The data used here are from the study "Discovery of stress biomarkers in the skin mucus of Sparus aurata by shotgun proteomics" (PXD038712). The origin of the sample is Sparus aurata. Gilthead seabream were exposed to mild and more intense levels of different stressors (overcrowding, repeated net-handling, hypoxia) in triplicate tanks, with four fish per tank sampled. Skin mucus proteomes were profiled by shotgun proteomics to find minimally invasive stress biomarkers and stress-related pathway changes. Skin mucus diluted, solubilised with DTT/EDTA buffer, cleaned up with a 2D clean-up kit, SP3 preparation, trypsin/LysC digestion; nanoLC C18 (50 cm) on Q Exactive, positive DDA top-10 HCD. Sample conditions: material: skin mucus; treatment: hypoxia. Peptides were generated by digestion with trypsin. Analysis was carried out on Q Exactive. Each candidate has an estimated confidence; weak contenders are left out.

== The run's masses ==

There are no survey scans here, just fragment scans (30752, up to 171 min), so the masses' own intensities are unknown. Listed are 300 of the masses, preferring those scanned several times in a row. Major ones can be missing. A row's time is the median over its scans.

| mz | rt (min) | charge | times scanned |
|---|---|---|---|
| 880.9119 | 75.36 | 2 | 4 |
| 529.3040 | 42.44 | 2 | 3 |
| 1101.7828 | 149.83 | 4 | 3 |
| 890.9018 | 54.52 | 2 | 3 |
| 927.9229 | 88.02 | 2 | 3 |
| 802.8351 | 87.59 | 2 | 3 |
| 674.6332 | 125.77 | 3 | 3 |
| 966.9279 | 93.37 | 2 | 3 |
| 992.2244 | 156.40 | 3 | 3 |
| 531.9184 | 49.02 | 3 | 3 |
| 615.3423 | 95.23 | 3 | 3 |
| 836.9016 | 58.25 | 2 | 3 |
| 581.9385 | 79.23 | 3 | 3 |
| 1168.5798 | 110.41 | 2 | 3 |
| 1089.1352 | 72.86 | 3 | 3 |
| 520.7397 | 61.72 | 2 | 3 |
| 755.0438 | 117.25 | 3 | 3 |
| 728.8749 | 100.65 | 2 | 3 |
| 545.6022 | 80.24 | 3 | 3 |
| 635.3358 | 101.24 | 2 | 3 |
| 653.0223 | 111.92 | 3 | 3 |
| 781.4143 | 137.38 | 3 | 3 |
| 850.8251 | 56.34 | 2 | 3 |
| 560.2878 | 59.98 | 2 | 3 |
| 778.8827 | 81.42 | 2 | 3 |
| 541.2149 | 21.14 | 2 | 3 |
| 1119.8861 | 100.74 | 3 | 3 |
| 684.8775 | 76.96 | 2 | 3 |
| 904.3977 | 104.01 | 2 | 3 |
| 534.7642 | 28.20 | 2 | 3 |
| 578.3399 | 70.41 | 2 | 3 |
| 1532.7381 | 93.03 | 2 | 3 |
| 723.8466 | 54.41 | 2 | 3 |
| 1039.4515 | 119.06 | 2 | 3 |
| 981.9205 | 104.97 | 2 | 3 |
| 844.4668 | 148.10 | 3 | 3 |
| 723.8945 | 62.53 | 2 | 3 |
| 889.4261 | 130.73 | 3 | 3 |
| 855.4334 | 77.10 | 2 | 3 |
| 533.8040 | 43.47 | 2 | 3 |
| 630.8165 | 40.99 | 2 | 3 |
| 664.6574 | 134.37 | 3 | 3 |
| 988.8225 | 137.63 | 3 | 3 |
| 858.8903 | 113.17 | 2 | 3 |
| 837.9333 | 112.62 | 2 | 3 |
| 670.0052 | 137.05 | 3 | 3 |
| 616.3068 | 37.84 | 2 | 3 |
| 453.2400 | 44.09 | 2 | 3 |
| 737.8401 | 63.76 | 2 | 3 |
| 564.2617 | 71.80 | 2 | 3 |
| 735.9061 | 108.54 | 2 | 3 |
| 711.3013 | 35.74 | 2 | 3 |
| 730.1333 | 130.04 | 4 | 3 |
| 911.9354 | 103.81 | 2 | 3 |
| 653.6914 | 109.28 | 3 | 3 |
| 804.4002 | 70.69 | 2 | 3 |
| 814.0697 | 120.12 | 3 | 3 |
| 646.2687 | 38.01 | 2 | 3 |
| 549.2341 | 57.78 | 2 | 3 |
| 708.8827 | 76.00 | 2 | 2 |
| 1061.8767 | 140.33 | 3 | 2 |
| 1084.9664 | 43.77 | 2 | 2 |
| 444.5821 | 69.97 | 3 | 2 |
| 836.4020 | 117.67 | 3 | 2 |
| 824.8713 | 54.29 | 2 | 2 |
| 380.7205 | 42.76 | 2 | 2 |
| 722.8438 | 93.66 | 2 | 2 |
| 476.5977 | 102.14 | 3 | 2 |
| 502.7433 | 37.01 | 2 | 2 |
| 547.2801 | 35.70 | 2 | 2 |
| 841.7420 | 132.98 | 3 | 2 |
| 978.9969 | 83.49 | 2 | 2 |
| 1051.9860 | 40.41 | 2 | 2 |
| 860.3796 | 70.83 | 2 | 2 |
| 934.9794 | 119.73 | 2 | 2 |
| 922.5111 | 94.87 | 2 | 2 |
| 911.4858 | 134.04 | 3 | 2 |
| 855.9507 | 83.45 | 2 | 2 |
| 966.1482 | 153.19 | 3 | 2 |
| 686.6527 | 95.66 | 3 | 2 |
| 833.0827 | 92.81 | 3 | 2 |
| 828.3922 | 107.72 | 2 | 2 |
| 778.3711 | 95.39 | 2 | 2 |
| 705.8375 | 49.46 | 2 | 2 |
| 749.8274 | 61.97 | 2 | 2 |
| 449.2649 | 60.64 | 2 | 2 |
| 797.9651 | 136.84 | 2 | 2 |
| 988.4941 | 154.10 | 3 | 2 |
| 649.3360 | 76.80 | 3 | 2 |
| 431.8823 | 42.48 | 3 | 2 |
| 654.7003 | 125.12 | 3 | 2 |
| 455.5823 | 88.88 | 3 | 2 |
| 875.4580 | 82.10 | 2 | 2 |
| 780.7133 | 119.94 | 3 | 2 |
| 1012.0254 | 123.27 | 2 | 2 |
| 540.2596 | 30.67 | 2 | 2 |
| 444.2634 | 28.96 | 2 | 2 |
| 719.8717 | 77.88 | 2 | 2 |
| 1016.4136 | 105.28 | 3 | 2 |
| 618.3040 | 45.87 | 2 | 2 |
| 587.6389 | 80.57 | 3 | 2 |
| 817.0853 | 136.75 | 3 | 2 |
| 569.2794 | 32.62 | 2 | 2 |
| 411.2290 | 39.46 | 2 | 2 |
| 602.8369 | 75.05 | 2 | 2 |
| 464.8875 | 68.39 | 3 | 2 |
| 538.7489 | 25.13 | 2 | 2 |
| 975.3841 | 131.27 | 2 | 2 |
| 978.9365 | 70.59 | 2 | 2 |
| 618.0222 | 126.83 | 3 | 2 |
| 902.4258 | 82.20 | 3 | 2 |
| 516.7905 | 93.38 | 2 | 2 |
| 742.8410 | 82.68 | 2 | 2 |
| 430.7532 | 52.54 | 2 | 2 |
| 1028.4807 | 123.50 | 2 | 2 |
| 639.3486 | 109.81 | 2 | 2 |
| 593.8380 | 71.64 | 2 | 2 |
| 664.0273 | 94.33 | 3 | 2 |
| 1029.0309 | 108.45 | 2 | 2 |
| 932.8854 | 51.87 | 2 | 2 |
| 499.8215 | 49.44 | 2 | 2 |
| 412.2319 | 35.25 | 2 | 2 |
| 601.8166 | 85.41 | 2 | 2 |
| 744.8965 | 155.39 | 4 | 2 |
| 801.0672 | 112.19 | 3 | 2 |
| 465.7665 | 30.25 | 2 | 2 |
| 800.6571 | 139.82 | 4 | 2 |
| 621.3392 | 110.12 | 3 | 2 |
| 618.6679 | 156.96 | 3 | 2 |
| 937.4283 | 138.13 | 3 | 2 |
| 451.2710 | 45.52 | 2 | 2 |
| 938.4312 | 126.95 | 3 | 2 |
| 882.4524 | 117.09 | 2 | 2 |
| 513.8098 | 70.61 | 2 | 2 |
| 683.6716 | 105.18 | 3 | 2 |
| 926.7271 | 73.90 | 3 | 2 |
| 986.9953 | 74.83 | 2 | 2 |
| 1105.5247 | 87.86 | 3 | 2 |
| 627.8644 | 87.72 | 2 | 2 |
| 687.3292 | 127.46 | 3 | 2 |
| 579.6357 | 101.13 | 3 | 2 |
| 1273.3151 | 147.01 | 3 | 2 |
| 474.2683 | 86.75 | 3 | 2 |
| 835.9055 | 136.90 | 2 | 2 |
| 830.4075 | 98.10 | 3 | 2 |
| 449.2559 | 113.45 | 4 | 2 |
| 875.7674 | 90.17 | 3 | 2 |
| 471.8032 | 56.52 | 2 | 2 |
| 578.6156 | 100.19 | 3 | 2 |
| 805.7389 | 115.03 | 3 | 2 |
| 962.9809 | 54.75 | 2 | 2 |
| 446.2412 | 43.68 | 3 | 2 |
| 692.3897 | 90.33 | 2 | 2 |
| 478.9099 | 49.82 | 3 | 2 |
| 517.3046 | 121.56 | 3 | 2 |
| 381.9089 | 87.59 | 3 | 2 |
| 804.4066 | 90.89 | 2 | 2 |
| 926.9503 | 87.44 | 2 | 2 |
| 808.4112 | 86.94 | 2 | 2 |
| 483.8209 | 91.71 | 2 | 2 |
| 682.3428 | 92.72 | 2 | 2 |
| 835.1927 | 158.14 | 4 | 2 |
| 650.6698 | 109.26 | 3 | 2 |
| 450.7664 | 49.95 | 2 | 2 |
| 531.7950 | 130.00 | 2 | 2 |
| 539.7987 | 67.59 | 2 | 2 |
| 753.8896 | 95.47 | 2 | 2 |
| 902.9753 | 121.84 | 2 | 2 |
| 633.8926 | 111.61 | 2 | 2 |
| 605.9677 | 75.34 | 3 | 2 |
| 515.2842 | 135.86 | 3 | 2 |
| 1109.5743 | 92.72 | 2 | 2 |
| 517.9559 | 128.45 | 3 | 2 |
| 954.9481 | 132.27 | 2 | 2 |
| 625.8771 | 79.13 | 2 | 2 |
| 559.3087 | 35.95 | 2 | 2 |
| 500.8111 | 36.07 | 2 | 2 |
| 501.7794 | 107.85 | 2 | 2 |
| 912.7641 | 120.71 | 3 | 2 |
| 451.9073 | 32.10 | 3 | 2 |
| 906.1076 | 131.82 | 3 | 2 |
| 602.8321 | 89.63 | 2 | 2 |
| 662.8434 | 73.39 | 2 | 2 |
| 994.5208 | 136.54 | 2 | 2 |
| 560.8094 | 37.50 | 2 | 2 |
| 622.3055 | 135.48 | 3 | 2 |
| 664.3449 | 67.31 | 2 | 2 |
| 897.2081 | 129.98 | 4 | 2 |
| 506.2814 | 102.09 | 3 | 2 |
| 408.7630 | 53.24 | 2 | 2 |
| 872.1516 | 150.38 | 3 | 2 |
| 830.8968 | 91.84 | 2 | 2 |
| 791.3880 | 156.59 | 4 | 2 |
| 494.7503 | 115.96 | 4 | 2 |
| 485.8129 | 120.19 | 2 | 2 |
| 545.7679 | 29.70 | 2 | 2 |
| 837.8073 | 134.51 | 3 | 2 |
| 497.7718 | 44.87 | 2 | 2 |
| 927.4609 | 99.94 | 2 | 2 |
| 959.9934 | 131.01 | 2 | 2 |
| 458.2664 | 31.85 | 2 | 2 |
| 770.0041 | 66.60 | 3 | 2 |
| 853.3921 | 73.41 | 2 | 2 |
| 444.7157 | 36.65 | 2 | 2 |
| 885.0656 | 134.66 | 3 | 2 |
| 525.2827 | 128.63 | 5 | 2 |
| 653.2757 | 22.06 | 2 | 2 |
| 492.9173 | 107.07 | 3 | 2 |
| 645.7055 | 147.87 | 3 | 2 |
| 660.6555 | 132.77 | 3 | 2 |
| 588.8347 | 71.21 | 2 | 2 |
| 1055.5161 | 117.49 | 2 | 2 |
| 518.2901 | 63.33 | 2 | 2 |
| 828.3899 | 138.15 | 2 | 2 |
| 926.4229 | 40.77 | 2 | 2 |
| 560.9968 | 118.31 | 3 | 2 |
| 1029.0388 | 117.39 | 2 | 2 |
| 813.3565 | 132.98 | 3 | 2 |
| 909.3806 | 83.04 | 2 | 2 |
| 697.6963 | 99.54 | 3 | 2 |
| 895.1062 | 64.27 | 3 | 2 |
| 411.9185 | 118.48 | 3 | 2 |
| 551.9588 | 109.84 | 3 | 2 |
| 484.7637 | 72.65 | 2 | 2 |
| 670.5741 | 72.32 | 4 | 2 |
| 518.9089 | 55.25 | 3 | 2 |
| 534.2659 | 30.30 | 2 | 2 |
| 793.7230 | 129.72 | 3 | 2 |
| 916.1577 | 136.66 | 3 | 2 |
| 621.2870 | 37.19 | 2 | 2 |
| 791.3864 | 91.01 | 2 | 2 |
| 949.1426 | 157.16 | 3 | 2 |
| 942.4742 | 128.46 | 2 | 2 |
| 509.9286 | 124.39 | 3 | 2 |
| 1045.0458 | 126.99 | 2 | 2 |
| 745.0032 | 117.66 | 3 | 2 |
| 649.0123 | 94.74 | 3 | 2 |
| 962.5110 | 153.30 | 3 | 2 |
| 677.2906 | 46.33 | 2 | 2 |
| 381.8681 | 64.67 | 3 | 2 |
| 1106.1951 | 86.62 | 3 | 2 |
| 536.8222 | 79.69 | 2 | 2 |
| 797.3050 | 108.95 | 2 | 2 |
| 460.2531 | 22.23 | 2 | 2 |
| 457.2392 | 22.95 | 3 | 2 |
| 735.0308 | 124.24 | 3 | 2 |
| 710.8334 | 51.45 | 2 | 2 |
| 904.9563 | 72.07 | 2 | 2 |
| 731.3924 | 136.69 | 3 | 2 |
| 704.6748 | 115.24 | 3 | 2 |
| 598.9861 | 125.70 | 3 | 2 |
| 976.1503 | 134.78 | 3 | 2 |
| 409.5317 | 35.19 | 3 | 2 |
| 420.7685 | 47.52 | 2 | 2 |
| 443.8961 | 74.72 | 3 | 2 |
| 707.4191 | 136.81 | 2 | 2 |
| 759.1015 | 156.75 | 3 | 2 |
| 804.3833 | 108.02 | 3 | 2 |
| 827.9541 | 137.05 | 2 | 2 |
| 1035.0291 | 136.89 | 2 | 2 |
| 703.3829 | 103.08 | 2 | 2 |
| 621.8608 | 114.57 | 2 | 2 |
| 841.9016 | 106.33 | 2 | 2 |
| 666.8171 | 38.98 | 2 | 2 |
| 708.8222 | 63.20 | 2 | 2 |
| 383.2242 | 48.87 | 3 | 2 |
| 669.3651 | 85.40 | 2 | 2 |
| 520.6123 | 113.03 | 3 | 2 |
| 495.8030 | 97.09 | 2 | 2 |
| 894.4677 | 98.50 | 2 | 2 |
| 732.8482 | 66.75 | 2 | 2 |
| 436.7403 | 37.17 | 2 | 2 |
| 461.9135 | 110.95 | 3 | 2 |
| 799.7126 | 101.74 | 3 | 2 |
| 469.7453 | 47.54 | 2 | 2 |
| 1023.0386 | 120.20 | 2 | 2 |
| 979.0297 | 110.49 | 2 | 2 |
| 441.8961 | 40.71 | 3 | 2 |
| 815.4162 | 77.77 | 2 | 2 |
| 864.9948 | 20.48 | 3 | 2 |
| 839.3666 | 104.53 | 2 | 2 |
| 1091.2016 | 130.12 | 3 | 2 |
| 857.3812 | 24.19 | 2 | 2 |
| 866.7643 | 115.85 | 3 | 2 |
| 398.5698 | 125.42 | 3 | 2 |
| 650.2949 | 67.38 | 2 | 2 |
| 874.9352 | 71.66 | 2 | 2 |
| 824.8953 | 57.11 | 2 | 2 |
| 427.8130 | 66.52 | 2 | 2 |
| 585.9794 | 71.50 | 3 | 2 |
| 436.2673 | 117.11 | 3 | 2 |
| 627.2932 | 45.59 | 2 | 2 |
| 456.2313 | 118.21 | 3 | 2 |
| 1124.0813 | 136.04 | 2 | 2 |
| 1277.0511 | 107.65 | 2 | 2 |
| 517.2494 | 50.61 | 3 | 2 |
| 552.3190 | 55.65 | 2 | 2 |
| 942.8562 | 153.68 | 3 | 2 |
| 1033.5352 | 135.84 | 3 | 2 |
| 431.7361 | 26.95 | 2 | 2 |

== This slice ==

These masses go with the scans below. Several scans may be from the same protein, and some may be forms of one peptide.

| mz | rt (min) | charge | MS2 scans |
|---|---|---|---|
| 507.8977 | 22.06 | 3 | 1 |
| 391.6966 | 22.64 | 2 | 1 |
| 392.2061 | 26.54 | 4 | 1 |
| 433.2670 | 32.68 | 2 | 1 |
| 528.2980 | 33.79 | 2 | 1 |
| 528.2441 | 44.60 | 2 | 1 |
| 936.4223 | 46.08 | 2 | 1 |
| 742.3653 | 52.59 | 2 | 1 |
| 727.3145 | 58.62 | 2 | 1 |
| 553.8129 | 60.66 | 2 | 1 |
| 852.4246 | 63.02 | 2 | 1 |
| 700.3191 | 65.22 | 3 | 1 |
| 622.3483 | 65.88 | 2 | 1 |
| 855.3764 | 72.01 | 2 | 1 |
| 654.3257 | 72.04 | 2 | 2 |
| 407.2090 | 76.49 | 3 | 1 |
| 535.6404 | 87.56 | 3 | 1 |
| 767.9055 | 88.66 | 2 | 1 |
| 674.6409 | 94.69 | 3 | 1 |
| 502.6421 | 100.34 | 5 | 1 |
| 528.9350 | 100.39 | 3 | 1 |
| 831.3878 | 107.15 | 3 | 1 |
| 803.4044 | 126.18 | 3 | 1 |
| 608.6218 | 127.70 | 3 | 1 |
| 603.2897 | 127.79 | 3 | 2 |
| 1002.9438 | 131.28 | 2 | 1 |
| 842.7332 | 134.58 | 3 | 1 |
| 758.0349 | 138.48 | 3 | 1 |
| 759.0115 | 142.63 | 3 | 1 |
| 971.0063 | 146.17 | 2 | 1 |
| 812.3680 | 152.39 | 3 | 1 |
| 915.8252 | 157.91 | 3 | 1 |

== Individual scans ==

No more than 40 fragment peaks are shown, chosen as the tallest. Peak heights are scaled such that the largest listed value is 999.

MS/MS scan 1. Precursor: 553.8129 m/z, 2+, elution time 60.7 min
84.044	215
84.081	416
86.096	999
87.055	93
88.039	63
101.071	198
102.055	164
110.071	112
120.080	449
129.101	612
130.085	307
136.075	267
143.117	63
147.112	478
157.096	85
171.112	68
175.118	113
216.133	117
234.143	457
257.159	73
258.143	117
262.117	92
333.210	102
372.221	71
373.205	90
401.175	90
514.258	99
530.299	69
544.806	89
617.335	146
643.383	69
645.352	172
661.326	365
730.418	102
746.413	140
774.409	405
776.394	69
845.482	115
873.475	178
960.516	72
Top hit: REDLFIVSK
Confidence in the match: 99%
Could also be: none in contention
From: aldose reductase (AKR1B1, A0A671YFB2)
Matched peaks: 86.096 = immonium L/I; 129.101 = y1-18; 147.112 = y1; 234.143 = y2; 120.080 = immonium F; 84.081 = immonium K-17; 774.409 = b6; 661.326 = b5; 130.085 = y1-17; 84.044 = immonium E-18; 873.475 = b7; 102.055 = immonium E; 746.413 = a6; 216.133 = y2-18; 845.482 = a7; 333.210 = y3; 514.258 = b4; 401.175 = b3; 544.806 = parent-18(2+); 960.516 = b8; 88.039 = immonium D

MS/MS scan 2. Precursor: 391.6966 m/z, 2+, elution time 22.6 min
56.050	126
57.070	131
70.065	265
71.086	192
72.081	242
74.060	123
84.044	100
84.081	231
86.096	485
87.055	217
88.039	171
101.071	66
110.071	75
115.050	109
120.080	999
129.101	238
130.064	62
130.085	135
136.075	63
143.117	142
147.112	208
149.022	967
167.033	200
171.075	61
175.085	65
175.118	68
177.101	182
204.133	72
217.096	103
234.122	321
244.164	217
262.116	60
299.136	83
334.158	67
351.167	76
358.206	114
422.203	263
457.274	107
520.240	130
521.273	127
Top hit: NFVAM(+15.99)GK
Confidence in the match: 99%
Could also be: none in contention
From: BAR/IMD domain-containing adapter protein 2 (BAIAP2, A0A671Z0D5)
Matched peaks: 120.080 = immonium F; 234.122 = a2; 422.203 = y4; 72.081 = immonium V; 129.101 = y1-18; 84.081 = immonium K-17; 87.055 = a1; 147.112 = y1; 130.085 = y1-17; 521.273 = y5; 358.206 = y4-64; 457.274 = y5-64; 351.167 = y3; 204.133 = y2; 262.116 = b2

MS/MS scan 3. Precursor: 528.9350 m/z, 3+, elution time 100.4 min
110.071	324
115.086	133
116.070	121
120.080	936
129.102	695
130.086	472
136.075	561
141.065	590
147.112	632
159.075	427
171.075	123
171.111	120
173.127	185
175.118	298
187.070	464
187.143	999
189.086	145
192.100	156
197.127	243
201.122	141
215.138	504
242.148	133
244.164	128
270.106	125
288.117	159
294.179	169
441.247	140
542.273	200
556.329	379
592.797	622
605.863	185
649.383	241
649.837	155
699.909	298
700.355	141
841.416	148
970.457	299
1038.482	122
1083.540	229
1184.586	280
Top hit: ADTLTLEERDFFK
Confidence in the match: 99%
Could also be: none in contention
From: Septin 9a (SEPTIN9, A0A671XAH9)
Matched peaks: 187.143 = int(TL-28); 120.080 = immonium F; 129.102 = y1-18; 147.112 = y1; 592.797 = y9(2+); 215.138 = int(TL); 130.086 = y1-17; 187.070 = b2; 159.075 = a2; 970.457 = y7; 1184.586 = y9; 197.127 = int(TL-18); 1083.540 = y8; 542.273 = y8(2+); 294.179 = y2; 288.117 = b3; 841.416 = y6; 441.247 = y3; 270.106 = b3-18

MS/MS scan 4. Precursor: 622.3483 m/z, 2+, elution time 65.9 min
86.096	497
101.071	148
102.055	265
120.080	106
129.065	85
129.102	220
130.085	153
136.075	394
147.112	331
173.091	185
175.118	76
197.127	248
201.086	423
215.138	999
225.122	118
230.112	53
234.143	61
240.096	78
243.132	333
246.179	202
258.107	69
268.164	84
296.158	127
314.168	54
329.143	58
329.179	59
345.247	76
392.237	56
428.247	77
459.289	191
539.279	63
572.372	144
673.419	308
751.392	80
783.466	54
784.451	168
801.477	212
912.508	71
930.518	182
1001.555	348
Top hit: ELAEQTLNVVK
Confidence in the match: 99%
Could also be: none in contention
From: ATP-dependent RNA helicase (DDX1, A0A671WIC3)
Matched peaks: 215.138 = a2; 86.096 = immonium L/I; 201.086 = int(AE); 1001.555 = y9; 243.132 = b2; 147.112 = y1; 673.419 = y6; 102.055 = a1; 129.102 = y1-18; 801.477 = y7; 246.179 = y2; 459.289 = y4; 173.091 = int(AE-28); 930.518 = y8; 784.451 = y7-17; 130.085 = y1-17; 101.071 = immonium Q; 572.372 = y5; 296.158 = b3-18; 225.122 = b2-18; 240.096 = int(EQ-18); 428.247 = int(TLNV); 345.247 = y3; 912.508 = y8-18; 258.107 = int(EQ); 329.179 = int(TLN); 329.143 = int(AEQ); 392.237 = y7-18(2+); 314.168 = b3; 783.466 = y7-18; 230.112 = int(QT)

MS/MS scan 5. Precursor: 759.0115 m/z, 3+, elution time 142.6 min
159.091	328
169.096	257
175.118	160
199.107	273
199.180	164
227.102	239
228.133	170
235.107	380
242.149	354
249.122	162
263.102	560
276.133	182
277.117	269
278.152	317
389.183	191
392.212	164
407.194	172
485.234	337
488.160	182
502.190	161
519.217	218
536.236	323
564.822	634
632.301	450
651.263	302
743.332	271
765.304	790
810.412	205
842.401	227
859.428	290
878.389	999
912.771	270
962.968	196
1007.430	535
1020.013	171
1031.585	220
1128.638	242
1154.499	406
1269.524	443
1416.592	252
Top hit: IQENFQVFDFELNDEEMK
Confidence in the match: 99%
Could also be: none in contention
From: aldose reductase (AKR1B1, A0A671YFB2)
Matched peaks: 878.389 = y7; 765.304 = y6; 263.102 = int(FD); 1007.430 = y8; 632.301 = b5; 1269.524 = y10; 1154.499 = y9; 235.107 = int(FD-28); 242.149 = b2; 485.234 = b4; 536.236 = y4; 278.152 = y2; 651.263 = y5; 859.428 = b7; 743.332 = b6-17; 277.117 = int(FE); 1416.592 = y11; 842.401 = b7-17; 519.217 = int(QENF); 389.183 = y3-18; 276.133 = int(FQ); 488.160 = int(NDEE); 407.194 = y3; 228.133 = int(QV); 249.122 = int(FE-28)

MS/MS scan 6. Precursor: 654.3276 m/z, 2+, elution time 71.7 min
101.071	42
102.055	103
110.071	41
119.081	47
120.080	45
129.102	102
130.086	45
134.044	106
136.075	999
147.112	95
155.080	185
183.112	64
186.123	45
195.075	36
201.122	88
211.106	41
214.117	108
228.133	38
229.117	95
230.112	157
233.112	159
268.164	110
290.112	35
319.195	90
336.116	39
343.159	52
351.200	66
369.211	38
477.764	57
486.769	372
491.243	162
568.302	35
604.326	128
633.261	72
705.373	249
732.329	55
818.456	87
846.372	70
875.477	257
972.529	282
Top hit: GDYPGLTIGDTAK
Confidence in the match: 99%
Could also be: none in contention
From: High mobility group box 1b (hmgb1b, A0A671Y0Q5)
Matched peaks: 136.075 = immonium Y; 486.769 = y10(2+); 972.529 = y10; 875.477 = y9; 705.373 = y7; 155.080 = int(PG); 491.243 = y5; 604.326 = y6; 268.164 = int(PGL); 129.102 = y1-18; 147.112 = y1; 319.195 = y3; 201.122 = y2-17; 818.456 = y8; 477.764 = y10-18(2+); 130.086 = y1-17; 336.116 = b3; 369.211 = int(PGLT); 568.302 = y11(2+)

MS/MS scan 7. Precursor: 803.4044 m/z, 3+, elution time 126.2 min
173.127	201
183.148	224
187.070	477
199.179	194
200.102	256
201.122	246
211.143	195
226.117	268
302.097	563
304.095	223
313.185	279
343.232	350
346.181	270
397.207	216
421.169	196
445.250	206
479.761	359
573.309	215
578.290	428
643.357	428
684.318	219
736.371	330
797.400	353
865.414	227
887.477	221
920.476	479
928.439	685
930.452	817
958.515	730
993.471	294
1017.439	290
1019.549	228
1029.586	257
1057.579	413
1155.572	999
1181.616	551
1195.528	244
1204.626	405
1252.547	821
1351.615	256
Top hit: IREMIPFAVVGSDQEYQVNGR
Confidence in the match: 99%
Could also be: none in contention
From: Septin 9a (SEPTIN9, A0A671XAH9)
Matched peaks: 1252.547 = y11; 958.515 = b8; 643.357 = b5; 1057.579 = b9; 479.761 = b8(2+); 797.400 = parent-18(3+); 736.371 = y6; 993.471 = y8; 346.181 = y3; 1029.586 = a9; 1351.615 = y12; 1195.528 = y10; 865.414 = y7; 887.477 = b7; 573.309 = y5; 445.250 = y4; 421.169 = int(QEY)
Likely co-fragmented peptide: DADFNIMLATDSYK, charge 2, m/z 802.37; its peaks: 187.070 = b2; 302.097 = b3; 397.207 = y3; 684.318 = y6; 928.439 = y8; 1155.572 = y10

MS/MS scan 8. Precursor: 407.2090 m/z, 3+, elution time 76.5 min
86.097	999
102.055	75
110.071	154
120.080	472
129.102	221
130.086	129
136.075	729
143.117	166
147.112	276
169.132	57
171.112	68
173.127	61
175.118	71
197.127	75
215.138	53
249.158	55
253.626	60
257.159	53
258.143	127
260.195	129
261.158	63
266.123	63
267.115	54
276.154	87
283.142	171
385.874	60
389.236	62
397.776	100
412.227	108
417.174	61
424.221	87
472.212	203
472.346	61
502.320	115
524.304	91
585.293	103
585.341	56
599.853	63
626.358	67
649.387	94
Top hit: M(+15.99)FEGLTLHQK
Confidence in the match: 70%
Could also be: none in contention
From: Glutathione S-transferase rho (LOC115579343, A0A671U158), if the peptide is right
Matched peaks: 86.097 = immonium L/I; 120.080 = immonium F; 147.112 = y1; 129.102 = y1-18; 143.117 = int(GL-28); 110.071 = immonium H; 130.086 = y1-17; 258.143 = y2-17; 412.227 = y3; 197.127 = int(LT-18); 102.055 = immonium E; 171.112 = int(GL); 626.358 = y5; 266.123 = int(HQ); 417.174 = b4-64; 385.874 = parent-64(3+); 267.115 = a2; 257.159 = y2-18; 215.138 = int(LT)

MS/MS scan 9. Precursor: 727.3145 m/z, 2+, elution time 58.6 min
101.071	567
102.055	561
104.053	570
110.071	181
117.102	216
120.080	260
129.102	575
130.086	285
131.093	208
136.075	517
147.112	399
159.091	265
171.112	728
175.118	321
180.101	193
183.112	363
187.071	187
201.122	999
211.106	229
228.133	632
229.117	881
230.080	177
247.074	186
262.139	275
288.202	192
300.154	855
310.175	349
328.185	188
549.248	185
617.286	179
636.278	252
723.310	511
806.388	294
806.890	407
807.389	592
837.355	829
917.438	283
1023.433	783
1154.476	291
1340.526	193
Top hit: LGEMWNSSSAEDK
Confidence in the match: 99%
Could also be: none in contention
From: High mobility group box 1b (hmgb1b, A0A671Y0Q5)
Matched peaks: 300.154 = b3; 837.355 = y8; 1023.433 = y9; 171.112 = b2; 129.102 = y1-18; 104.053 = immonium M; 102.055 = immonium E; 723.310 = y7; 147.112 = y1; 1154.476 = y10; 130.086 = y1-17; 262.139 = y2; 159.091 = immonium W; 636.278 = y6; 1340.526 = y12; 187.071 = int(GE); 549.248 = y5

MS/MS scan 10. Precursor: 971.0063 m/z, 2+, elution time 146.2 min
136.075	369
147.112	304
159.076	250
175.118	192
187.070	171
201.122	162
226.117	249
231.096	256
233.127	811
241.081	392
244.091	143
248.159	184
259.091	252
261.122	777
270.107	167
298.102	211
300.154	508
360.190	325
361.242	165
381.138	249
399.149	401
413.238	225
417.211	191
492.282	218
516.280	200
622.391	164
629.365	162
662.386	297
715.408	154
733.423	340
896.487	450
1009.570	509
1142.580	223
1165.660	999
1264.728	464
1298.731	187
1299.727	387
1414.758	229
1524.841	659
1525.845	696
Top hit: EEGTPYVGVLYAGLMLTK
Confidence in the match: 99%
Could also be: none in contention
From: Trifunctional purine biosynthetic protein adenosine-3 (GART, A0A671XRT1)
Matched peaks: 1165.660 = y11; 233.127 = int(PY-28); 261.122 = int(PY); 1525.845 = y14 M+1; 1524.841 = y14; 1009.570 = y9; 1264.728 = y12; 896.487 = y8; 399.149 = b4-18; 241.081 = b2-18; 136.075 = immonium Y; 733.423 = y7; 360.190 = int(PYV); 147.112 = y1; 662.386 = y6; 231.096 = a2; 259.091 = b2; 159.076 = int(GT); 492.282 = y4; 298.102 = b3-18; 516.280 = int(PYVGV); 417.211 = int(PYVG); 248.159 = y2; 187.070 = int(EG); 361.242 = y3; 629.365 = int(PYVGVL); 715.408 = y7-18

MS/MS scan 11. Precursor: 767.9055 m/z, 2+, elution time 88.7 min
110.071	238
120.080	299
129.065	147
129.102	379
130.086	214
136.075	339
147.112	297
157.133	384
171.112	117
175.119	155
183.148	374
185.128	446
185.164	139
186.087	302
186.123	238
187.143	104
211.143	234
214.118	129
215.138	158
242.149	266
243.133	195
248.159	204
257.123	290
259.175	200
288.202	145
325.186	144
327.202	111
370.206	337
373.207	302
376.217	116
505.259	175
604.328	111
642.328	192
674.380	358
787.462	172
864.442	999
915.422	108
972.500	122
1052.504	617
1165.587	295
Top hit: LAGQLGMPYVEASAK
Confidence in the match: 90%
Could also be: none in contention
From: Si:dkey-34d22.2 (rab42b, A0A671WKE2)
Matched peaks: 864.442 = y8; 1052.504 = y10; 185.128 = b2; 157.133 = a2; 129.102 = y1-18; 136.075 = immonium Y; 370.206 = b4; 186.087 = int(GQ); 147.112 = y1; 1165.587 = y11; 257.123 = int(AGQ); 242.149 = b3; 130.086 = y1-17; 505.259 = y5; 129.065 = int(AG); 171.112 = int(LG); 376.217 = y4; 604.328 = y6

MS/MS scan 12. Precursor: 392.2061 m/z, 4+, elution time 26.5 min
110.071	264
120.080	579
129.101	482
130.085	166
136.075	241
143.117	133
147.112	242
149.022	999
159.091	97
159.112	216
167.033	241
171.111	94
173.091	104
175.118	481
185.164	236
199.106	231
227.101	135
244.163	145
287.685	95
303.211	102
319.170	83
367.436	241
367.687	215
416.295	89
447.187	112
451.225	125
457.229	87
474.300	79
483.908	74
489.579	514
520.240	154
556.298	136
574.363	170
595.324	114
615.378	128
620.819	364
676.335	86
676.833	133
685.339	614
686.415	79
Top hit: VPEEERHDSALKR
Confidence in the match: 99%
Could also be: none in contention
From: Glutathione S-transferase rho (LOC115579343, A0A671U158)
Matched peaks: 685.339 = y11(2+); 489.579 = y12(3+); 175.118 = y1; 620.819 = y10(2+); 110.071 = immonium H; 367.436 = y12(4+); 367.687 = y12(4+) M+1; 574.363 = y5; 556.298 = y9(2+); 676.833 = y11-17(2+); 303.211 = y2; 287.685 = y5(2+); 416.295 = y3; 457.229 = y11(3+); 676.335 = y11-18(2+)

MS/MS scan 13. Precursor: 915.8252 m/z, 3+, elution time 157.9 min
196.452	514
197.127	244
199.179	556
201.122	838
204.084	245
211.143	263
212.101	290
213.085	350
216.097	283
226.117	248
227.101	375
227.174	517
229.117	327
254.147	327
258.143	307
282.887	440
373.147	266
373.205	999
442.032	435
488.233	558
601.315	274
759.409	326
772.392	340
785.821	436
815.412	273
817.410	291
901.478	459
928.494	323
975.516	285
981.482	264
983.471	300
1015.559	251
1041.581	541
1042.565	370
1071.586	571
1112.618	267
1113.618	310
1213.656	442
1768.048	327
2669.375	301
Top hit: TVFSSIC(+57.02)PNVTAAALTAILDVLDPEK
Confidence in the match: 90%
Could also be: none in contention
From: MYB binding protein (P160) 1a (MYBBP1A, A0A671TT56)
Matched peaks: 373.205 = y3; 201.122 = b2; 488.233 = y4; 1041.581 = y9; 1213.656 = y11; 928.494 = y8; 1113.618 = y10 M+1; 258.143 = y2-18; 601.315 = y5; 815.412 = y7; 1112.618 = y10

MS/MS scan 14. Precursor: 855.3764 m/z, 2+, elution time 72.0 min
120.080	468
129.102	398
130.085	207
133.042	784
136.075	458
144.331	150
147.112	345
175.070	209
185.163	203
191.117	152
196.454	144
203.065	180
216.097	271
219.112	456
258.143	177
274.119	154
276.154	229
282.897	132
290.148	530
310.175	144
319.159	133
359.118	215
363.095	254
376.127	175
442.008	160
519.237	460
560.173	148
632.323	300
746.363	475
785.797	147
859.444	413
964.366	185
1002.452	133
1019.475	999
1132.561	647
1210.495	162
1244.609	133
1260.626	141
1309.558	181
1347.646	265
Top hit: SDC(+57.02)SQLC(+57.02)LNLNEEK
Confidence in the match: 99%
Could also be: none in contention
From: Leucine zipper protein 1 (LUZP1, A0A671VAZ9)
Matched peaks: 1019.475 = y8; 133.042 = immonium C(cam); 1132.561 = y9; 746.363 = y6; 519.237 = y4; 859.444 = y7; 129.102 = y1-18; 147.112 = y1; 632.323 = y5; 216.097 = int(SQ); 1347.646 = y11; 363.095 = b3; 276.154 = y2; 175.070 = a2; 130.085 = y1-17; 203.065 = b2; 258.143 = y2-18; 376.127 = int(C(+57.02)SQ); 274.119 = int(LC(+57.02)); 560.173 = b5-18; 1260.626 = y10; 1002.452 = y8-17

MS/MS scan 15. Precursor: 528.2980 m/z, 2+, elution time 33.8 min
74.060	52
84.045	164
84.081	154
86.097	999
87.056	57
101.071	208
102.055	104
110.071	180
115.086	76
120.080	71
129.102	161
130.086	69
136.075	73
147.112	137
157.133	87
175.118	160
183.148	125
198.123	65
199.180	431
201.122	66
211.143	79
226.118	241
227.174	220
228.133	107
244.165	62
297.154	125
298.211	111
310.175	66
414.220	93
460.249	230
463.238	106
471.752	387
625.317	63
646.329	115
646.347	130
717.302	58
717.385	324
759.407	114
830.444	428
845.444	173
Top hit: LPQASVPTSR
Confidence in the match: 99%
Could also be: none in contention
From: VPS37B subunit of ESCRT-I b (VPS37B, A0A671W6T6)
Matched peaks: 86.097 = immonium L/I; 471.752 = y9(2+); 717.385 = y7; 226.118 = int(PQ); 460.249 = y4; 101.071 = immonium Q; 845.444 = y8; 84.045 = immonium Q-17; 175.118 = y1; 646.347 = y6; 183.148 = a2; 297.154 = int(PQA); 463.238 = y9-17(2+); 414.220 = y8-18(2+); 211.143 = b2; 198.123 = int(PQ-28); 74.060 = immonium T

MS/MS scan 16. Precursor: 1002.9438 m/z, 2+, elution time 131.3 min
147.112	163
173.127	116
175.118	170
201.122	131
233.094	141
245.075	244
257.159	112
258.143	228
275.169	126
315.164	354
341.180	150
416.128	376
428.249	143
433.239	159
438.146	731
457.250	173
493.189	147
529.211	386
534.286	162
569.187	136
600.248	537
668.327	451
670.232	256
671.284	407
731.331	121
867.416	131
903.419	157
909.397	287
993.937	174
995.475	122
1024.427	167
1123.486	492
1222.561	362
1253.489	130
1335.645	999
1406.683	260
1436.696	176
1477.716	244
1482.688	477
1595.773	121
Top hit: C(+39.99)FFMTPDKQDFATSAQK
Confidence in the match: 70%
Could also be: none in contention
From: C-type lectin domain containing 1 (cldc1, A0A671YLQ2), if the peptide is right
Matched peaks: 1335.645 = y12; 438.146 = b3; 668.327 = y12(2+); 670.232 = b5; 258.143 = y2-17; 1436.696 = y13; 993.937 = parent-18(2+); 147.112 = y1; 534.286 = y5; 433.239 = y4; 341.180 = int(PDK); 569.187 = b4; 867.416 = y8; 1253.489 = b10; 275.169 = y2; 995.475 = y9; 731.331 = int(PDKQDF); 257.159 = y2-18

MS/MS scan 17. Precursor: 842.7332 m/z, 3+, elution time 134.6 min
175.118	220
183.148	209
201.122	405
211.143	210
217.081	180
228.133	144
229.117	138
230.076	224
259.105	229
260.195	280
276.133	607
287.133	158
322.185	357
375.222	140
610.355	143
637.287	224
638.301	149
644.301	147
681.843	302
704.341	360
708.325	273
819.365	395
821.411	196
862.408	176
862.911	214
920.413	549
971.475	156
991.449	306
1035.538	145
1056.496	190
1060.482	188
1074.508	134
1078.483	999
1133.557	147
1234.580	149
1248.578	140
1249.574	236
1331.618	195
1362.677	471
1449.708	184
Top hit: FQTIYHTLEDTVSATDAEEDLK
Confidence in the match: 90%
Could also be: none in contention
From: Protein kinase C and casein kinase substrate in neurons 2 (PACSIN2, A0A671VY08)
Matched peaks: 1078.483 = y10; 276.133 = b2; 920.413 = y8; 201.122 = int(TV); 819.365 = y7; 704.341 = y6; 991.449 = y9; 260.195 = y2; 259.105 = b2-17; 1331.618 = b11-18; 217.081 = int(DT); 1133.557 = b9; 375.222 = y3; 1248.578 = b10; 229.117 = int(DL)
Likely co-fragmented peptide: FSENQSLNLQIDNAQLAAEDFR, charge 3, m/z 841.75; its peaks: 175.118 = y1; 322.185 = y2; 637.287 = y5; 708.325 = y6; 821.411 = y7; 1249.574 = y11

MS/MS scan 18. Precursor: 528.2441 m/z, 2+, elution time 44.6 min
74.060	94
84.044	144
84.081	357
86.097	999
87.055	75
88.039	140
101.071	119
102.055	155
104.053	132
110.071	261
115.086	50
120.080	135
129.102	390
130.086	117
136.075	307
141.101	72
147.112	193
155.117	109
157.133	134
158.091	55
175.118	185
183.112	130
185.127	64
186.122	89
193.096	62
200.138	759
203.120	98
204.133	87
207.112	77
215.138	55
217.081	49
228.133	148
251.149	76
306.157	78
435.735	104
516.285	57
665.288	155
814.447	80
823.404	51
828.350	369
Top hit: NIYTEEMR
Confidence in the match: 99%
Could also be: none in contention
From: Lamin A (LMNA, A0A671W445)
Matched peaks: 86.097 = immonium L/I; 200.138 = a2; 828.350 = y6; 136.075 = immonium Y; 175.118 = y1; 665.288 = y5; 102.055 = immonium E; 228.133 = b2; 84.044 = immonium E-18; 104.053 = immonium M; 74.060 = immonium T; 306.157 = y2; 87.055 = a1; 158.091 = y1-17

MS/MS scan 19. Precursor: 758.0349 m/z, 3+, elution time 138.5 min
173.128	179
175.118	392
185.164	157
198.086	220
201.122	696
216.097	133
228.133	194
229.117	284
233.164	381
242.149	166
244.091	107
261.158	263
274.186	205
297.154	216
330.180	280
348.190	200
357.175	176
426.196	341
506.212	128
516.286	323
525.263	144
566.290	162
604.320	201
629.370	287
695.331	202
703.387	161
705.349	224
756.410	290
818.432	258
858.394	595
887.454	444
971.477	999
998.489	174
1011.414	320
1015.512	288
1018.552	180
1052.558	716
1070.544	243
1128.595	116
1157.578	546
Top hit: FINDQYEAYLQEEININR
Confidence in the match: 90%
Could also be: none in contention
From: Septin 9a (SEPTIN9, A0A671XAH9)
Matched peaks: 887.454 = y7; 175.118 = y1; 233.164 = a2; 516.286 = y4; 1015.512 = y8; 629.370 = y5; 261.158 = b2; 348.190 = int(AYL); 998.489 = y8-17; 1128.595 = y9
Likely co-fragmented peptide: DLQSVLYEYEVR, charge 2, m/z 757.38; its peaks: 229.117 = b2; 274.186 = y2; 357.175 = b3; 566.290 = y4; 695.331 = y5; 858.394 = y6; 971.477 = y7; 1070.544 = y8; 1157.578 = y9

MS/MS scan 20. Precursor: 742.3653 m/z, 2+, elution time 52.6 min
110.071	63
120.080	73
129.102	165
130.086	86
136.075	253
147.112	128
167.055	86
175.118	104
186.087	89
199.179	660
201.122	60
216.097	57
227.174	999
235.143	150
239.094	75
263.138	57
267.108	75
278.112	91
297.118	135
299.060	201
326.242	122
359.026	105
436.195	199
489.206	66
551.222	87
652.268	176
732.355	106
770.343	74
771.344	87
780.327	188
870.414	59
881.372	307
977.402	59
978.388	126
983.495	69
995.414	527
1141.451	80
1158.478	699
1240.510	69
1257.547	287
Top hit: LLVYNTQTDTC(+57.02)R
Confidence in the match: 99%
Could also be: none in contention
From: a variant or close relative of Golgi reassembly-stacking protein 1-like (LOC115570424, A0A671XN89)
Matched peaks: 227.174 = b2; 1158.478 = y9; 199.179 = a2; 995.414 = y8; 881.372 = y7; 1257.547 = y10; 136.075 = immonium Y; 436.195 = y3; 780.327 = y6; 652.268 = y5; 235.143 = int(VY-28); 978.388 = y8-17; 326.242 = b3; 175.118 = y1; 278.112 = int(YN); 551.222 = y4; 1141.451 = y9-17; 1240.510 = y10-17; 489.206 = y8-18(2+); 977.402 = y8-18; 263.138 = int(VY); 216.097 = int(NT)

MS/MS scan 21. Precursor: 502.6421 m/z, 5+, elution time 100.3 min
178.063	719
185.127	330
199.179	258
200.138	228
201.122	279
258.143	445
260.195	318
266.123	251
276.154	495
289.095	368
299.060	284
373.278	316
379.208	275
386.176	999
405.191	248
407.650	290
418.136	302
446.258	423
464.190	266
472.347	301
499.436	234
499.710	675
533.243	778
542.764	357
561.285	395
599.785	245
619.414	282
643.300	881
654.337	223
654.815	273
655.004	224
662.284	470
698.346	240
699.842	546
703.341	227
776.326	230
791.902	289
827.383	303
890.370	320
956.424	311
Top hit: C(+57.02)QEMGAHLAILSNKEEHDAVEK
Confidence in the match: 99%
Could also be: none in contention
From: C-type lectin domain containing 1 (cldc1, A0A671YLQ2)
Matched peaks: 643.300 = y11(2+); 499.710 = b9(2+); 699.842 = y12(2+); 276.154 = y2; 258.143 = y2-18; 446.258 = y4; 561.285 = y5; 289.095 = b2; 542.764 = y9(2+); 185.127 = int(LA); 956.424 = y8; 827.383 = y7; 418.136 = b3; 407.650 = b7(2+); 791.902 = y14(2+); 201.122 = int(LS); 379.208 = int(GAHL); 464.190 = b8(2+); 266.123 = int(GAH); 405.191 = y7-18(2+); 599.785 = y10(2+); 698.346 = y6; 654.337 = y18(3+)

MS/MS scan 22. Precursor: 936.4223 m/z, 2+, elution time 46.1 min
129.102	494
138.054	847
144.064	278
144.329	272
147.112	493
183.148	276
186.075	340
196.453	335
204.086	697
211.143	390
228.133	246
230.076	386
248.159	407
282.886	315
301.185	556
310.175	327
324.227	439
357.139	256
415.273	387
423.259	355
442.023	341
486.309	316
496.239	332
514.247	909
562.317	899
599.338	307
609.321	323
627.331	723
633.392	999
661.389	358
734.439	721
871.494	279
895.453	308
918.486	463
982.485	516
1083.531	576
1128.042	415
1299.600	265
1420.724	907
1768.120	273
Top hit: LNDNDSETSSM(+15.99)VGGTVTK via the M+1 peak
Confidence in the match: 98%
Could also be: none in contention
From: Lamin A (LMNA, A0A671W445)
Matched peaks: 562.317 = y6; 1083.531 = y11; 982.485 = y10; 129.102 = y1-18; 147.112 = y1; 918.486 = y10-64; 248.159 = y2; 661.389 = y7; 895.453 = y9; 1299.600 = y13; 228.133 = b2

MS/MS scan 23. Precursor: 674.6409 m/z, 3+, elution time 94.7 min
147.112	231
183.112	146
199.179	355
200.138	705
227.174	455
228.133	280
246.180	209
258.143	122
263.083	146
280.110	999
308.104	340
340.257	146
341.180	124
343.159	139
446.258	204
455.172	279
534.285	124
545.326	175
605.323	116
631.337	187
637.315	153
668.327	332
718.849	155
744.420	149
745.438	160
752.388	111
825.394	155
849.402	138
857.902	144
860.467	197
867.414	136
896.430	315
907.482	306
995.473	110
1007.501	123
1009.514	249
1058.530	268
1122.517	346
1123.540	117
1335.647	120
Top hit: C(+57.02)FFMTPDKQDFATSAQK
Confidence in the match: 99%
Could also be: none in contention
From: C-type lectin domain containing 1 (cldc1, A0A671YLQ2)
Matched peaks: 280.110 = a2; 308.104 = b2; 668.327 = y12(2+); 455.172 = b3; 147.112 = y1; 718.849 = y13(2+); 857.902 = y15(2+); 849.402 = y8-18; 867.414 = y8; 341.180 = int(PDK); 534.285 = y5; 258.143 = y2-17; 1335.647 = y12; 605.323 = y6; 752.388 = y7; 995.473 = y9
Likely co-fragmented peptide: NLDM(+15.99)DSIVAEVK, charge 2, m/z 675.33; its peaks: 228.133 = b2; 246.180 = y2; 343.159 = b3; 446.258 = y4; 545.326 = y5; 745.438 = y7; 860.467 = y8; 1007.501 = y9

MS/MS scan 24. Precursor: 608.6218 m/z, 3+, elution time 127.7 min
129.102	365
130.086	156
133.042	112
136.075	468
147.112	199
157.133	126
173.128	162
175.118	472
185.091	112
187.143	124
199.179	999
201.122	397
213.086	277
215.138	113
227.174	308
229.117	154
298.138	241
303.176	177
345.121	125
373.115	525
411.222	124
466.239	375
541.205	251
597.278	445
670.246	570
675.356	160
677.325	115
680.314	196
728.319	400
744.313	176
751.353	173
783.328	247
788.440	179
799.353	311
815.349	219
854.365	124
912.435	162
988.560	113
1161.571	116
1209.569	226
Top hit: LIPDC(+57.02)PAELAM(+15.99)MYQR
Confidence in the match: 90%
Could also be: LIP(+15.99)DC(+57.02)PAELAMMYQR (5%)
From: Glutathione S-transferase rho (LOC115579343, A0A671U158)
Matched peaks (best match): 199.179 = a2; 670.246 = int(PDC(+57.02)PAE); 373.115 = int(PDC(+57.02)); 175.118 = y1; 136.075 = immonium Y; 597.278 = y4; 466.239 = y3; 227.174 = b2; 213.086 = int(PD); 541.205 = int(PDC(+57.02)PA); 298.138 = int(PAE); 1209.569 = b11-18; 815.349 = y6; 680.314 = y5-64; 303.176 = y2; 744.313 = y5; 751.353 = y6-64; 411.222 = int(PAEL); 1161.571 = y10-64; 133.042 = immonium C(cam); 185.091 = int(PD-28)

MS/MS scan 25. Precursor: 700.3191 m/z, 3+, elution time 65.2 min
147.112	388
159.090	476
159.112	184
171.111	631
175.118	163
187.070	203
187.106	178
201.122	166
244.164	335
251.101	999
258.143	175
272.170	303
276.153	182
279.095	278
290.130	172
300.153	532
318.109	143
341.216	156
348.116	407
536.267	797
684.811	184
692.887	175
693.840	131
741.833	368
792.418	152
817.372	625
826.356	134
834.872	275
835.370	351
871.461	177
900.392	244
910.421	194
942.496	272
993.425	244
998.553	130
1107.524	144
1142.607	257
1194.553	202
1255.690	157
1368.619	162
Against scan 9, this peptide measures about 645.32 Da heavier. The peaks in common include that scan's b2, b3 and y1. Moved by the same mass: that scan's y5 to 1194.553 (y10 here), y7 to 1368.619 (y12 here).
Top hit: LGEMWNSSSAEDKQPYEK
Confidence in the match: 99%
Could also be: none in contention
From: High mobility group box 1b (hmgb1b, A0A671Y0Q5)
Matched peaks: 536.267 = y4; 171.111 = b2; 300.153 = b3; 159.090 = immonium W; 147.112 = y1; 741.833 = y13(2+); 835.370 = y14(2+) M+1; 834.872 = y14(2+); 993.425 = y17(2+); 900.392 = y15(2+); 187.070 = int(GE); 1194.553 = y10; 684.811 = y12(2+); 276.153 = y2; 258.143 = y2-18; 1368.619 = y12; 792.418 = y6; 1107.524 = y9; 318.109 = int(GEM); 826.356 = y14-17(2+)

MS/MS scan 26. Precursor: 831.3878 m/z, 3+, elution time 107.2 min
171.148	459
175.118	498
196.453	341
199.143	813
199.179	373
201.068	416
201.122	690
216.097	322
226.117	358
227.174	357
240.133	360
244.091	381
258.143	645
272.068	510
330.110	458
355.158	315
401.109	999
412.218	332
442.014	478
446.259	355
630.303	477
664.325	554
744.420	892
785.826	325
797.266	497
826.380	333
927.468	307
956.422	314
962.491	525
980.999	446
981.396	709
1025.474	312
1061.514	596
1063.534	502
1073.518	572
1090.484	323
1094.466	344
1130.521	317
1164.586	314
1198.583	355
Top hit: C(+57.02)Q(-17.03)EMGAHLAILSNKEEHDAVEK
Confidence in the match: 40%
Could also be: none in contention
From: C-type lectin domain containing 1 (cldc1, A0A671YLQ2), if the peptide is right
Matched peaks: 401.109 = b3; 981.396 = b9; 258.143 = y2-18; 272.068 = b2; 797.266 = b7; 980.999 = y18(2+); 446.259 = y4; 1094.466 = b10; 956.422 = y8

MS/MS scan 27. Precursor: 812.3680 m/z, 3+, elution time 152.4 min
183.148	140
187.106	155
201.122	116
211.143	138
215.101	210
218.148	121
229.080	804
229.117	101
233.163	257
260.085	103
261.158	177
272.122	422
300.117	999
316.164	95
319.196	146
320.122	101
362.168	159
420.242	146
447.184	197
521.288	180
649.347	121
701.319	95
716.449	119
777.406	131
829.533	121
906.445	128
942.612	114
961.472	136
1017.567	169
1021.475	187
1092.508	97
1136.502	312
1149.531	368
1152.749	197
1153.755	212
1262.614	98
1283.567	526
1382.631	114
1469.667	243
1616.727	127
Top hit: (+42.01)-ADAFGDSLFSVFDDEQQTTTAK
Confidence in the match: 99%
Could also be: none in contention
From: Exosome RNA helicase MTR4 (MTREX, A0A671V4T6)
Matched peaks: 300.117 = b3; 229.080 = b2; 1283.567 = y11; 272.122 = a3; 1136.502 = y10; 1469.667 = y13; 447.184 = b4; 1021.475 = y9; 521.288 = y5; 362.168 = int(VFD); 187.106 = int(SV); 420.242 = y4; 319.196 = y3; 777.406 = y7; 906.445 = y8; 1616.727 = y14; 218.148 = y2; 649.347 = y6; 201.122 = y2-17; 1382.631 = y12; 260.085 = int(GDS); 320.122 = int(FGD)
Likely co-fragmented peptide: FLESVEGNQNYPLLLLTLLEK, charge 3, m/z 811.78; its peaks: 261.158 = b2; 716.449 = y6; 829.533 = y7; 942.612 = y8; 1152.749 = y10

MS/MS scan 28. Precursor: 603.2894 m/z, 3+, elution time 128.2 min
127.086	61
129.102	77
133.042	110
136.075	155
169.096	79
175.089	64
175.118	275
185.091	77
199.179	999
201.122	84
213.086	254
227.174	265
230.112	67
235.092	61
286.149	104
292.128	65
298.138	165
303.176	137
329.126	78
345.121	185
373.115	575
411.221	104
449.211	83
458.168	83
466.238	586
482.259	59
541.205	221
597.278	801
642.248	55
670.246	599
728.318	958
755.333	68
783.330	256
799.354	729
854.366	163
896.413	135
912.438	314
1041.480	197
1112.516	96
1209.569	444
Against scan 24, the neutral mass is about 16.00 Da lighter. Shared peaks include scan 24's b2, y1, y2, y3 and y4. Moved by the same mass: scan 24's y5 to 728.318, y6 to 799.354.
Top hit: LIPDC(+57.02)PAELAMMYQR
Confidence in the match: 99%
Could also be: none in contention
From: Glutathione S-transferase rho (LOC115579343, A0A671U158)
Matched peaks: 199.179 = a2; 728.318 = y5; 597.278 = y4; 799.354 = y6; 670.246 = int(PDC(+57.02)PAE); 466.238 = y3; 373.115 = int(PDC(+57.02)); 1209.569 = y10; 912.438 = y7; 175.118 = y1; 227.174 = b2; 213.086 = int(PD); 541.205 = int(PDC(+57.02)PA); 1041.480 = y8; 298.138 = int(PAE); 136.075 = immonium Y; 303.176 = y2; 896.413 = b8; 133.042 = immonium C(cam); 286.149 = y2-17; 411.221 = int(PAEL); 1112.516 = y9; 449.211 = y3-17; 458.168 = int(C(+57.02)PAE); 169.096 = int(PA); 329.126 = int(C(+57.02)PA); 185.091 = int(PD-28); 292.128 = int(YQ); 482.259 = int(PAELA)

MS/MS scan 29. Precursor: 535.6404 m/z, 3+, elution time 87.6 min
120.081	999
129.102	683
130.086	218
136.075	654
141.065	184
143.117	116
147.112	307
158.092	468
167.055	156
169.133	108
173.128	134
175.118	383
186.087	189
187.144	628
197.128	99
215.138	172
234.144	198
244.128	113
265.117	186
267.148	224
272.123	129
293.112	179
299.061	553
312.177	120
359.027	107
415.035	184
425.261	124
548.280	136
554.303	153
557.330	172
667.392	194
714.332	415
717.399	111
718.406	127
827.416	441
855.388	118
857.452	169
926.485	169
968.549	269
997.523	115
Top hit: DGVVKREDLFIVSK
Confidence in the match: 60%
Could also be: none in contention
From: aldose reductase (AKR1B1, A0A671YFB2), if the peptide is right
Matched peaks: 120.081 = immonium F; 129.102 = y1-18; 147.112 = y1; 130.086 = y1-17; 234.144 = y2; 667.392 = y11(2+); 215.138 = y4-17(2+); 272.123 = b3; 244.128 = a3
Likely co-fragmented peptide: NAYEEAVLC(+57.02)EIHR, charge 3, m/z 535.26; its peaks: 175.118 = y1; 186.087 = b2; 312.177 = y2; 425.261 = y3; 554.303 = y4; 714.332 = y5; 827.416 = y6; 926.485 = y7; 997.523 = y8

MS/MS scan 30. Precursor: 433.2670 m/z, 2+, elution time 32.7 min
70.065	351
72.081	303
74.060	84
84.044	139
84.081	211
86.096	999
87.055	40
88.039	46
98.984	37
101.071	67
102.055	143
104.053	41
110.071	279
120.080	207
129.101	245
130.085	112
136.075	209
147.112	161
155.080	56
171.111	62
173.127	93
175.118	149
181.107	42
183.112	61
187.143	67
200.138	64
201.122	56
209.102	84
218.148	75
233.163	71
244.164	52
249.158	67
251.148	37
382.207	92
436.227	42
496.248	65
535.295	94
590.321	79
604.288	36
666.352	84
Top hit: HALNVLAK
Confidence in the match: 99%
Could also be: none in contention
From: Hydroxyacid-oxoacid transhydrogenase, mitochondrial (ADHFE1, A0A671TVC4)
Matched peaks: 86.096 = immonium L/I; 72.081 = immonium V; 110.071 = immonium H; 129.101 = y1-18; 84.081 = immonium K-17; 147.112 = y1; 130.085 = y1-17; 535.295 = b5; 209.102 = b2; 218.148 = y2; 200.138 = y2-18; 201.122 = y2-17; 181.107 = a2; 436.227 = b4; 87.055 = immonium N

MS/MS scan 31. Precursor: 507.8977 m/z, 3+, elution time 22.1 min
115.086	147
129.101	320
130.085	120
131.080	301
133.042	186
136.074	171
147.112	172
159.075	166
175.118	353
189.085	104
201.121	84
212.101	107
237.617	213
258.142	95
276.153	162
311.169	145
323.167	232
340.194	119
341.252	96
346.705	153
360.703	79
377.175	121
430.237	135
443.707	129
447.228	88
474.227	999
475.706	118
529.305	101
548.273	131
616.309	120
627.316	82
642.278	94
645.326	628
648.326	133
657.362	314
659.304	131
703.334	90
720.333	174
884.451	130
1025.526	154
Top hit: KVIC(+57.02)DSC(+57.02)GQPSDR
Confidence in the match: 99%
Could also be: none in contention
From: Lamin A (LMNA, A0A671W445)
Matched peaks: 474.227 = y4; 175.118 = y1; 237.617 = y4(2+); 133.042 = immonium C(cam); 659.304 = y6; 377.175 = y3; 616.309 = b5; 341.252 = b3; 642.278 = y6-17; 703.334 = b6

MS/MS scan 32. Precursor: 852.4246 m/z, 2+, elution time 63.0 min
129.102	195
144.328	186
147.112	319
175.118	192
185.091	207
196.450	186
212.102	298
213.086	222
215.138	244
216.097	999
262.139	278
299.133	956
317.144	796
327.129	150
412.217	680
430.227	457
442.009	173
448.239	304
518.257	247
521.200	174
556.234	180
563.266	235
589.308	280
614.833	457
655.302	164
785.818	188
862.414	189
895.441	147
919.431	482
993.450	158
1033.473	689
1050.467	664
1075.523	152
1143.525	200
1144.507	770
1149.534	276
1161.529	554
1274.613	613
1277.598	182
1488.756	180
Top hit: SQTLIQNGGEIDSVDK
Confidence in the match: 99%
Could also be: none in contention
From: Ankyrin repeat domain 44 (ANKRD44, A0A671YPC2)
Matched peaks: 216.097 = b2; 299.133 = b3-18; 317.144 = b3; 1144.507 = y11-17; 1033.473 = y10; 412.217 = b4-18; 1274.613 = y12; 1161.529 = y11; 919.431 = y9; 430.227 = b4; 147.112 = y1; 448.239 = y4; 262.139 = y2; 215.138 = int(TL); 563.266 = y5; 1143.525 = y11-18; 129.102 = y1-18; 862.414 = y8; 1488.756 = y14

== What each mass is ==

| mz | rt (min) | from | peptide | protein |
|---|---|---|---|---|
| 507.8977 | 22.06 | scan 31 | KVIC(+57.02)DSC(+57.02)GQPSDR | LMNA |
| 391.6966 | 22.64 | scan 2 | NFVAM(+15.99)GK | BAIAP2 |
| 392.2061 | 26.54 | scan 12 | VPEEERHDSALKR | Glutathione S-transferase rho (A0A671U158) |
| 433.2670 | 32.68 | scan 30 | HALNVLAK | ADHFE1 |
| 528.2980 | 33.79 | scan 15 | LPQASVPTSR | VPS37B |
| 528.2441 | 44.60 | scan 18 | NIYTEEMR | LMNA |
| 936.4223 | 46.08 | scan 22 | LNDNDSETSSM(+15.99)VGGTVTK via the M+1 peak | LMNA |
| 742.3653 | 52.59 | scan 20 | LLVYNTQTDTC(+57.02)R | a variant or close relative of Golgi reassembly-stacking protein 1-like (A0A671XN89) |
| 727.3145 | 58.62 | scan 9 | LGEMWNSSSAEDK | hmgb1b |
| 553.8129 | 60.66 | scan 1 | REDLFIVSK | AKR1B1 |
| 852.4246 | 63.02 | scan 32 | SQTLIQNGGEIDSVDK | ANKRD44 |
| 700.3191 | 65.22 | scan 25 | LGEMWNSSSAEDKQPYEK | hmgb1b |
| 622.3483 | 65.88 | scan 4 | ELAEQTLNVVK | DDX1 |
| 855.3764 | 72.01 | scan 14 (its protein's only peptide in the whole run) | SDC(+57.02)SQLC(+57.02)LNLNEEK | LUZP1 (rests on one peptide) |
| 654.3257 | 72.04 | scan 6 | GDYPGLTIGDTAK | hmgb1b |
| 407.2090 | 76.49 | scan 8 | M(+15.99)FEGLTLHQK (uncertain) | Glutathione S-transferase rho (A0A671U158), if the peptide is right |
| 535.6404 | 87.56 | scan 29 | DGVVKREDLFIVSK (uncertain) | AKR1B1, if the peptide is right |
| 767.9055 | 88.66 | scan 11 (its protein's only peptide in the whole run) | LAGQLGMPYVEASAK | rab42b (rests on one peptide) |
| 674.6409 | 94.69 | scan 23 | C(+57.02)FFMTPDKQDFATSAQK | cldc1 |
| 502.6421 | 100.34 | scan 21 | C(+57.02)QEMGAHLAILSNKEEHDAVEK | cldc1 |
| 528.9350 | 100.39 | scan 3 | ADTLTLEERDFFK | SEPTIN9 |
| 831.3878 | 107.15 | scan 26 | C(+57.02)Q(-17.03)EMGAHLAILSNKEEHDAVEK (only a guess) | cldc1, if the peptide is right |
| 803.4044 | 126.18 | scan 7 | IREMIPFAVVGSDQEYQVNGR | SEPTIN9 |
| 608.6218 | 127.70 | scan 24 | LIPDC(+57.02)PAELAM(+15.99)MYQR (site uncertain) | Glutathione S-transferase rho (A0A671U158) |
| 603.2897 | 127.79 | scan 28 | LIPDC(+57.02)PAELAMMYQR | Glutathione S-transferase rho (A0A671U158) |
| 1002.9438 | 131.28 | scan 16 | C(+39.99)FFMTPDKQDFATSAQK (uncertain) | cldc1, if the peptide is right |
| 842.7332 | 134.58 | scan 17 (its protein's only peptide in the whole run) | FQTIYHTLEDTVSATDAEEDLK | PACSIN2 (rests on one peptide) |
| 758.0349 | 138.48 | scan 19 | FINDQYEAYLQEEININR | SEPTIN9 |
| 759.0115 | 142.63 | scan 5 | IQENFQVFDFELNDEEMK | AKR1B1 |
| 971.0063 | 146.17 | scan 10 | EEGTPYVGVLYAGLMLTK | GART |
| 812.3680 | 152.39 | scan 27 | (+42.01)-ADAFGDSLFSVFDDEQQTTTAK | MTREX |
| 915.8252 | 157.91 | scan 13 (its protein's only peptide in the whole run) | TVFSSIC(+57.02)PNVTAAALTAILDVLDPEK | MYBBP1A (rests on one peptide) |

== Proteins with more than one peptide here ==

- Scans 1 and 5: 2 peptides of aldose reductase (AKR1B1, A0A671YFB2). These scans cover residues 86-94 and 286-303 of its 332 residues. Scan 29 may belong here too.
- Scans 3, 7 and 19: 3 peptides of Septin 9a (SEPTIN9, A0A671XAH9). These scans cover residues 442-459, 506-518 and 551-571 of its 648 residues.
- Scans 6, 9 and 25: 3 peptides of High mobility group box 1b (hmgb1b, A0A671Y0Q5). These scans cover residues 114-126 and 128-145 of its 200 residues.
- Scans 12, 24 and 28: 2 peptides of Glutathione S-transferase rho (LOC115579343, A0A671U158). These scans cover residues 159-173 and 194-206 of its 296 residues. Scan 8 may belong here too.
- Scans 18, 22 and 31: 3 peptides of Lamin A (LMNA, A0A671W445). These scans cover residues 202-209, 436-453 and 601-613 of its 651 residues.
- Scans 21 and 23: 2 peptides of C-type lectin domain containing 1 (cldc1, A0A671YLQ2). These scans cover residues 95-133 of its 222 residues. Scans 16 and 26 may belong here too.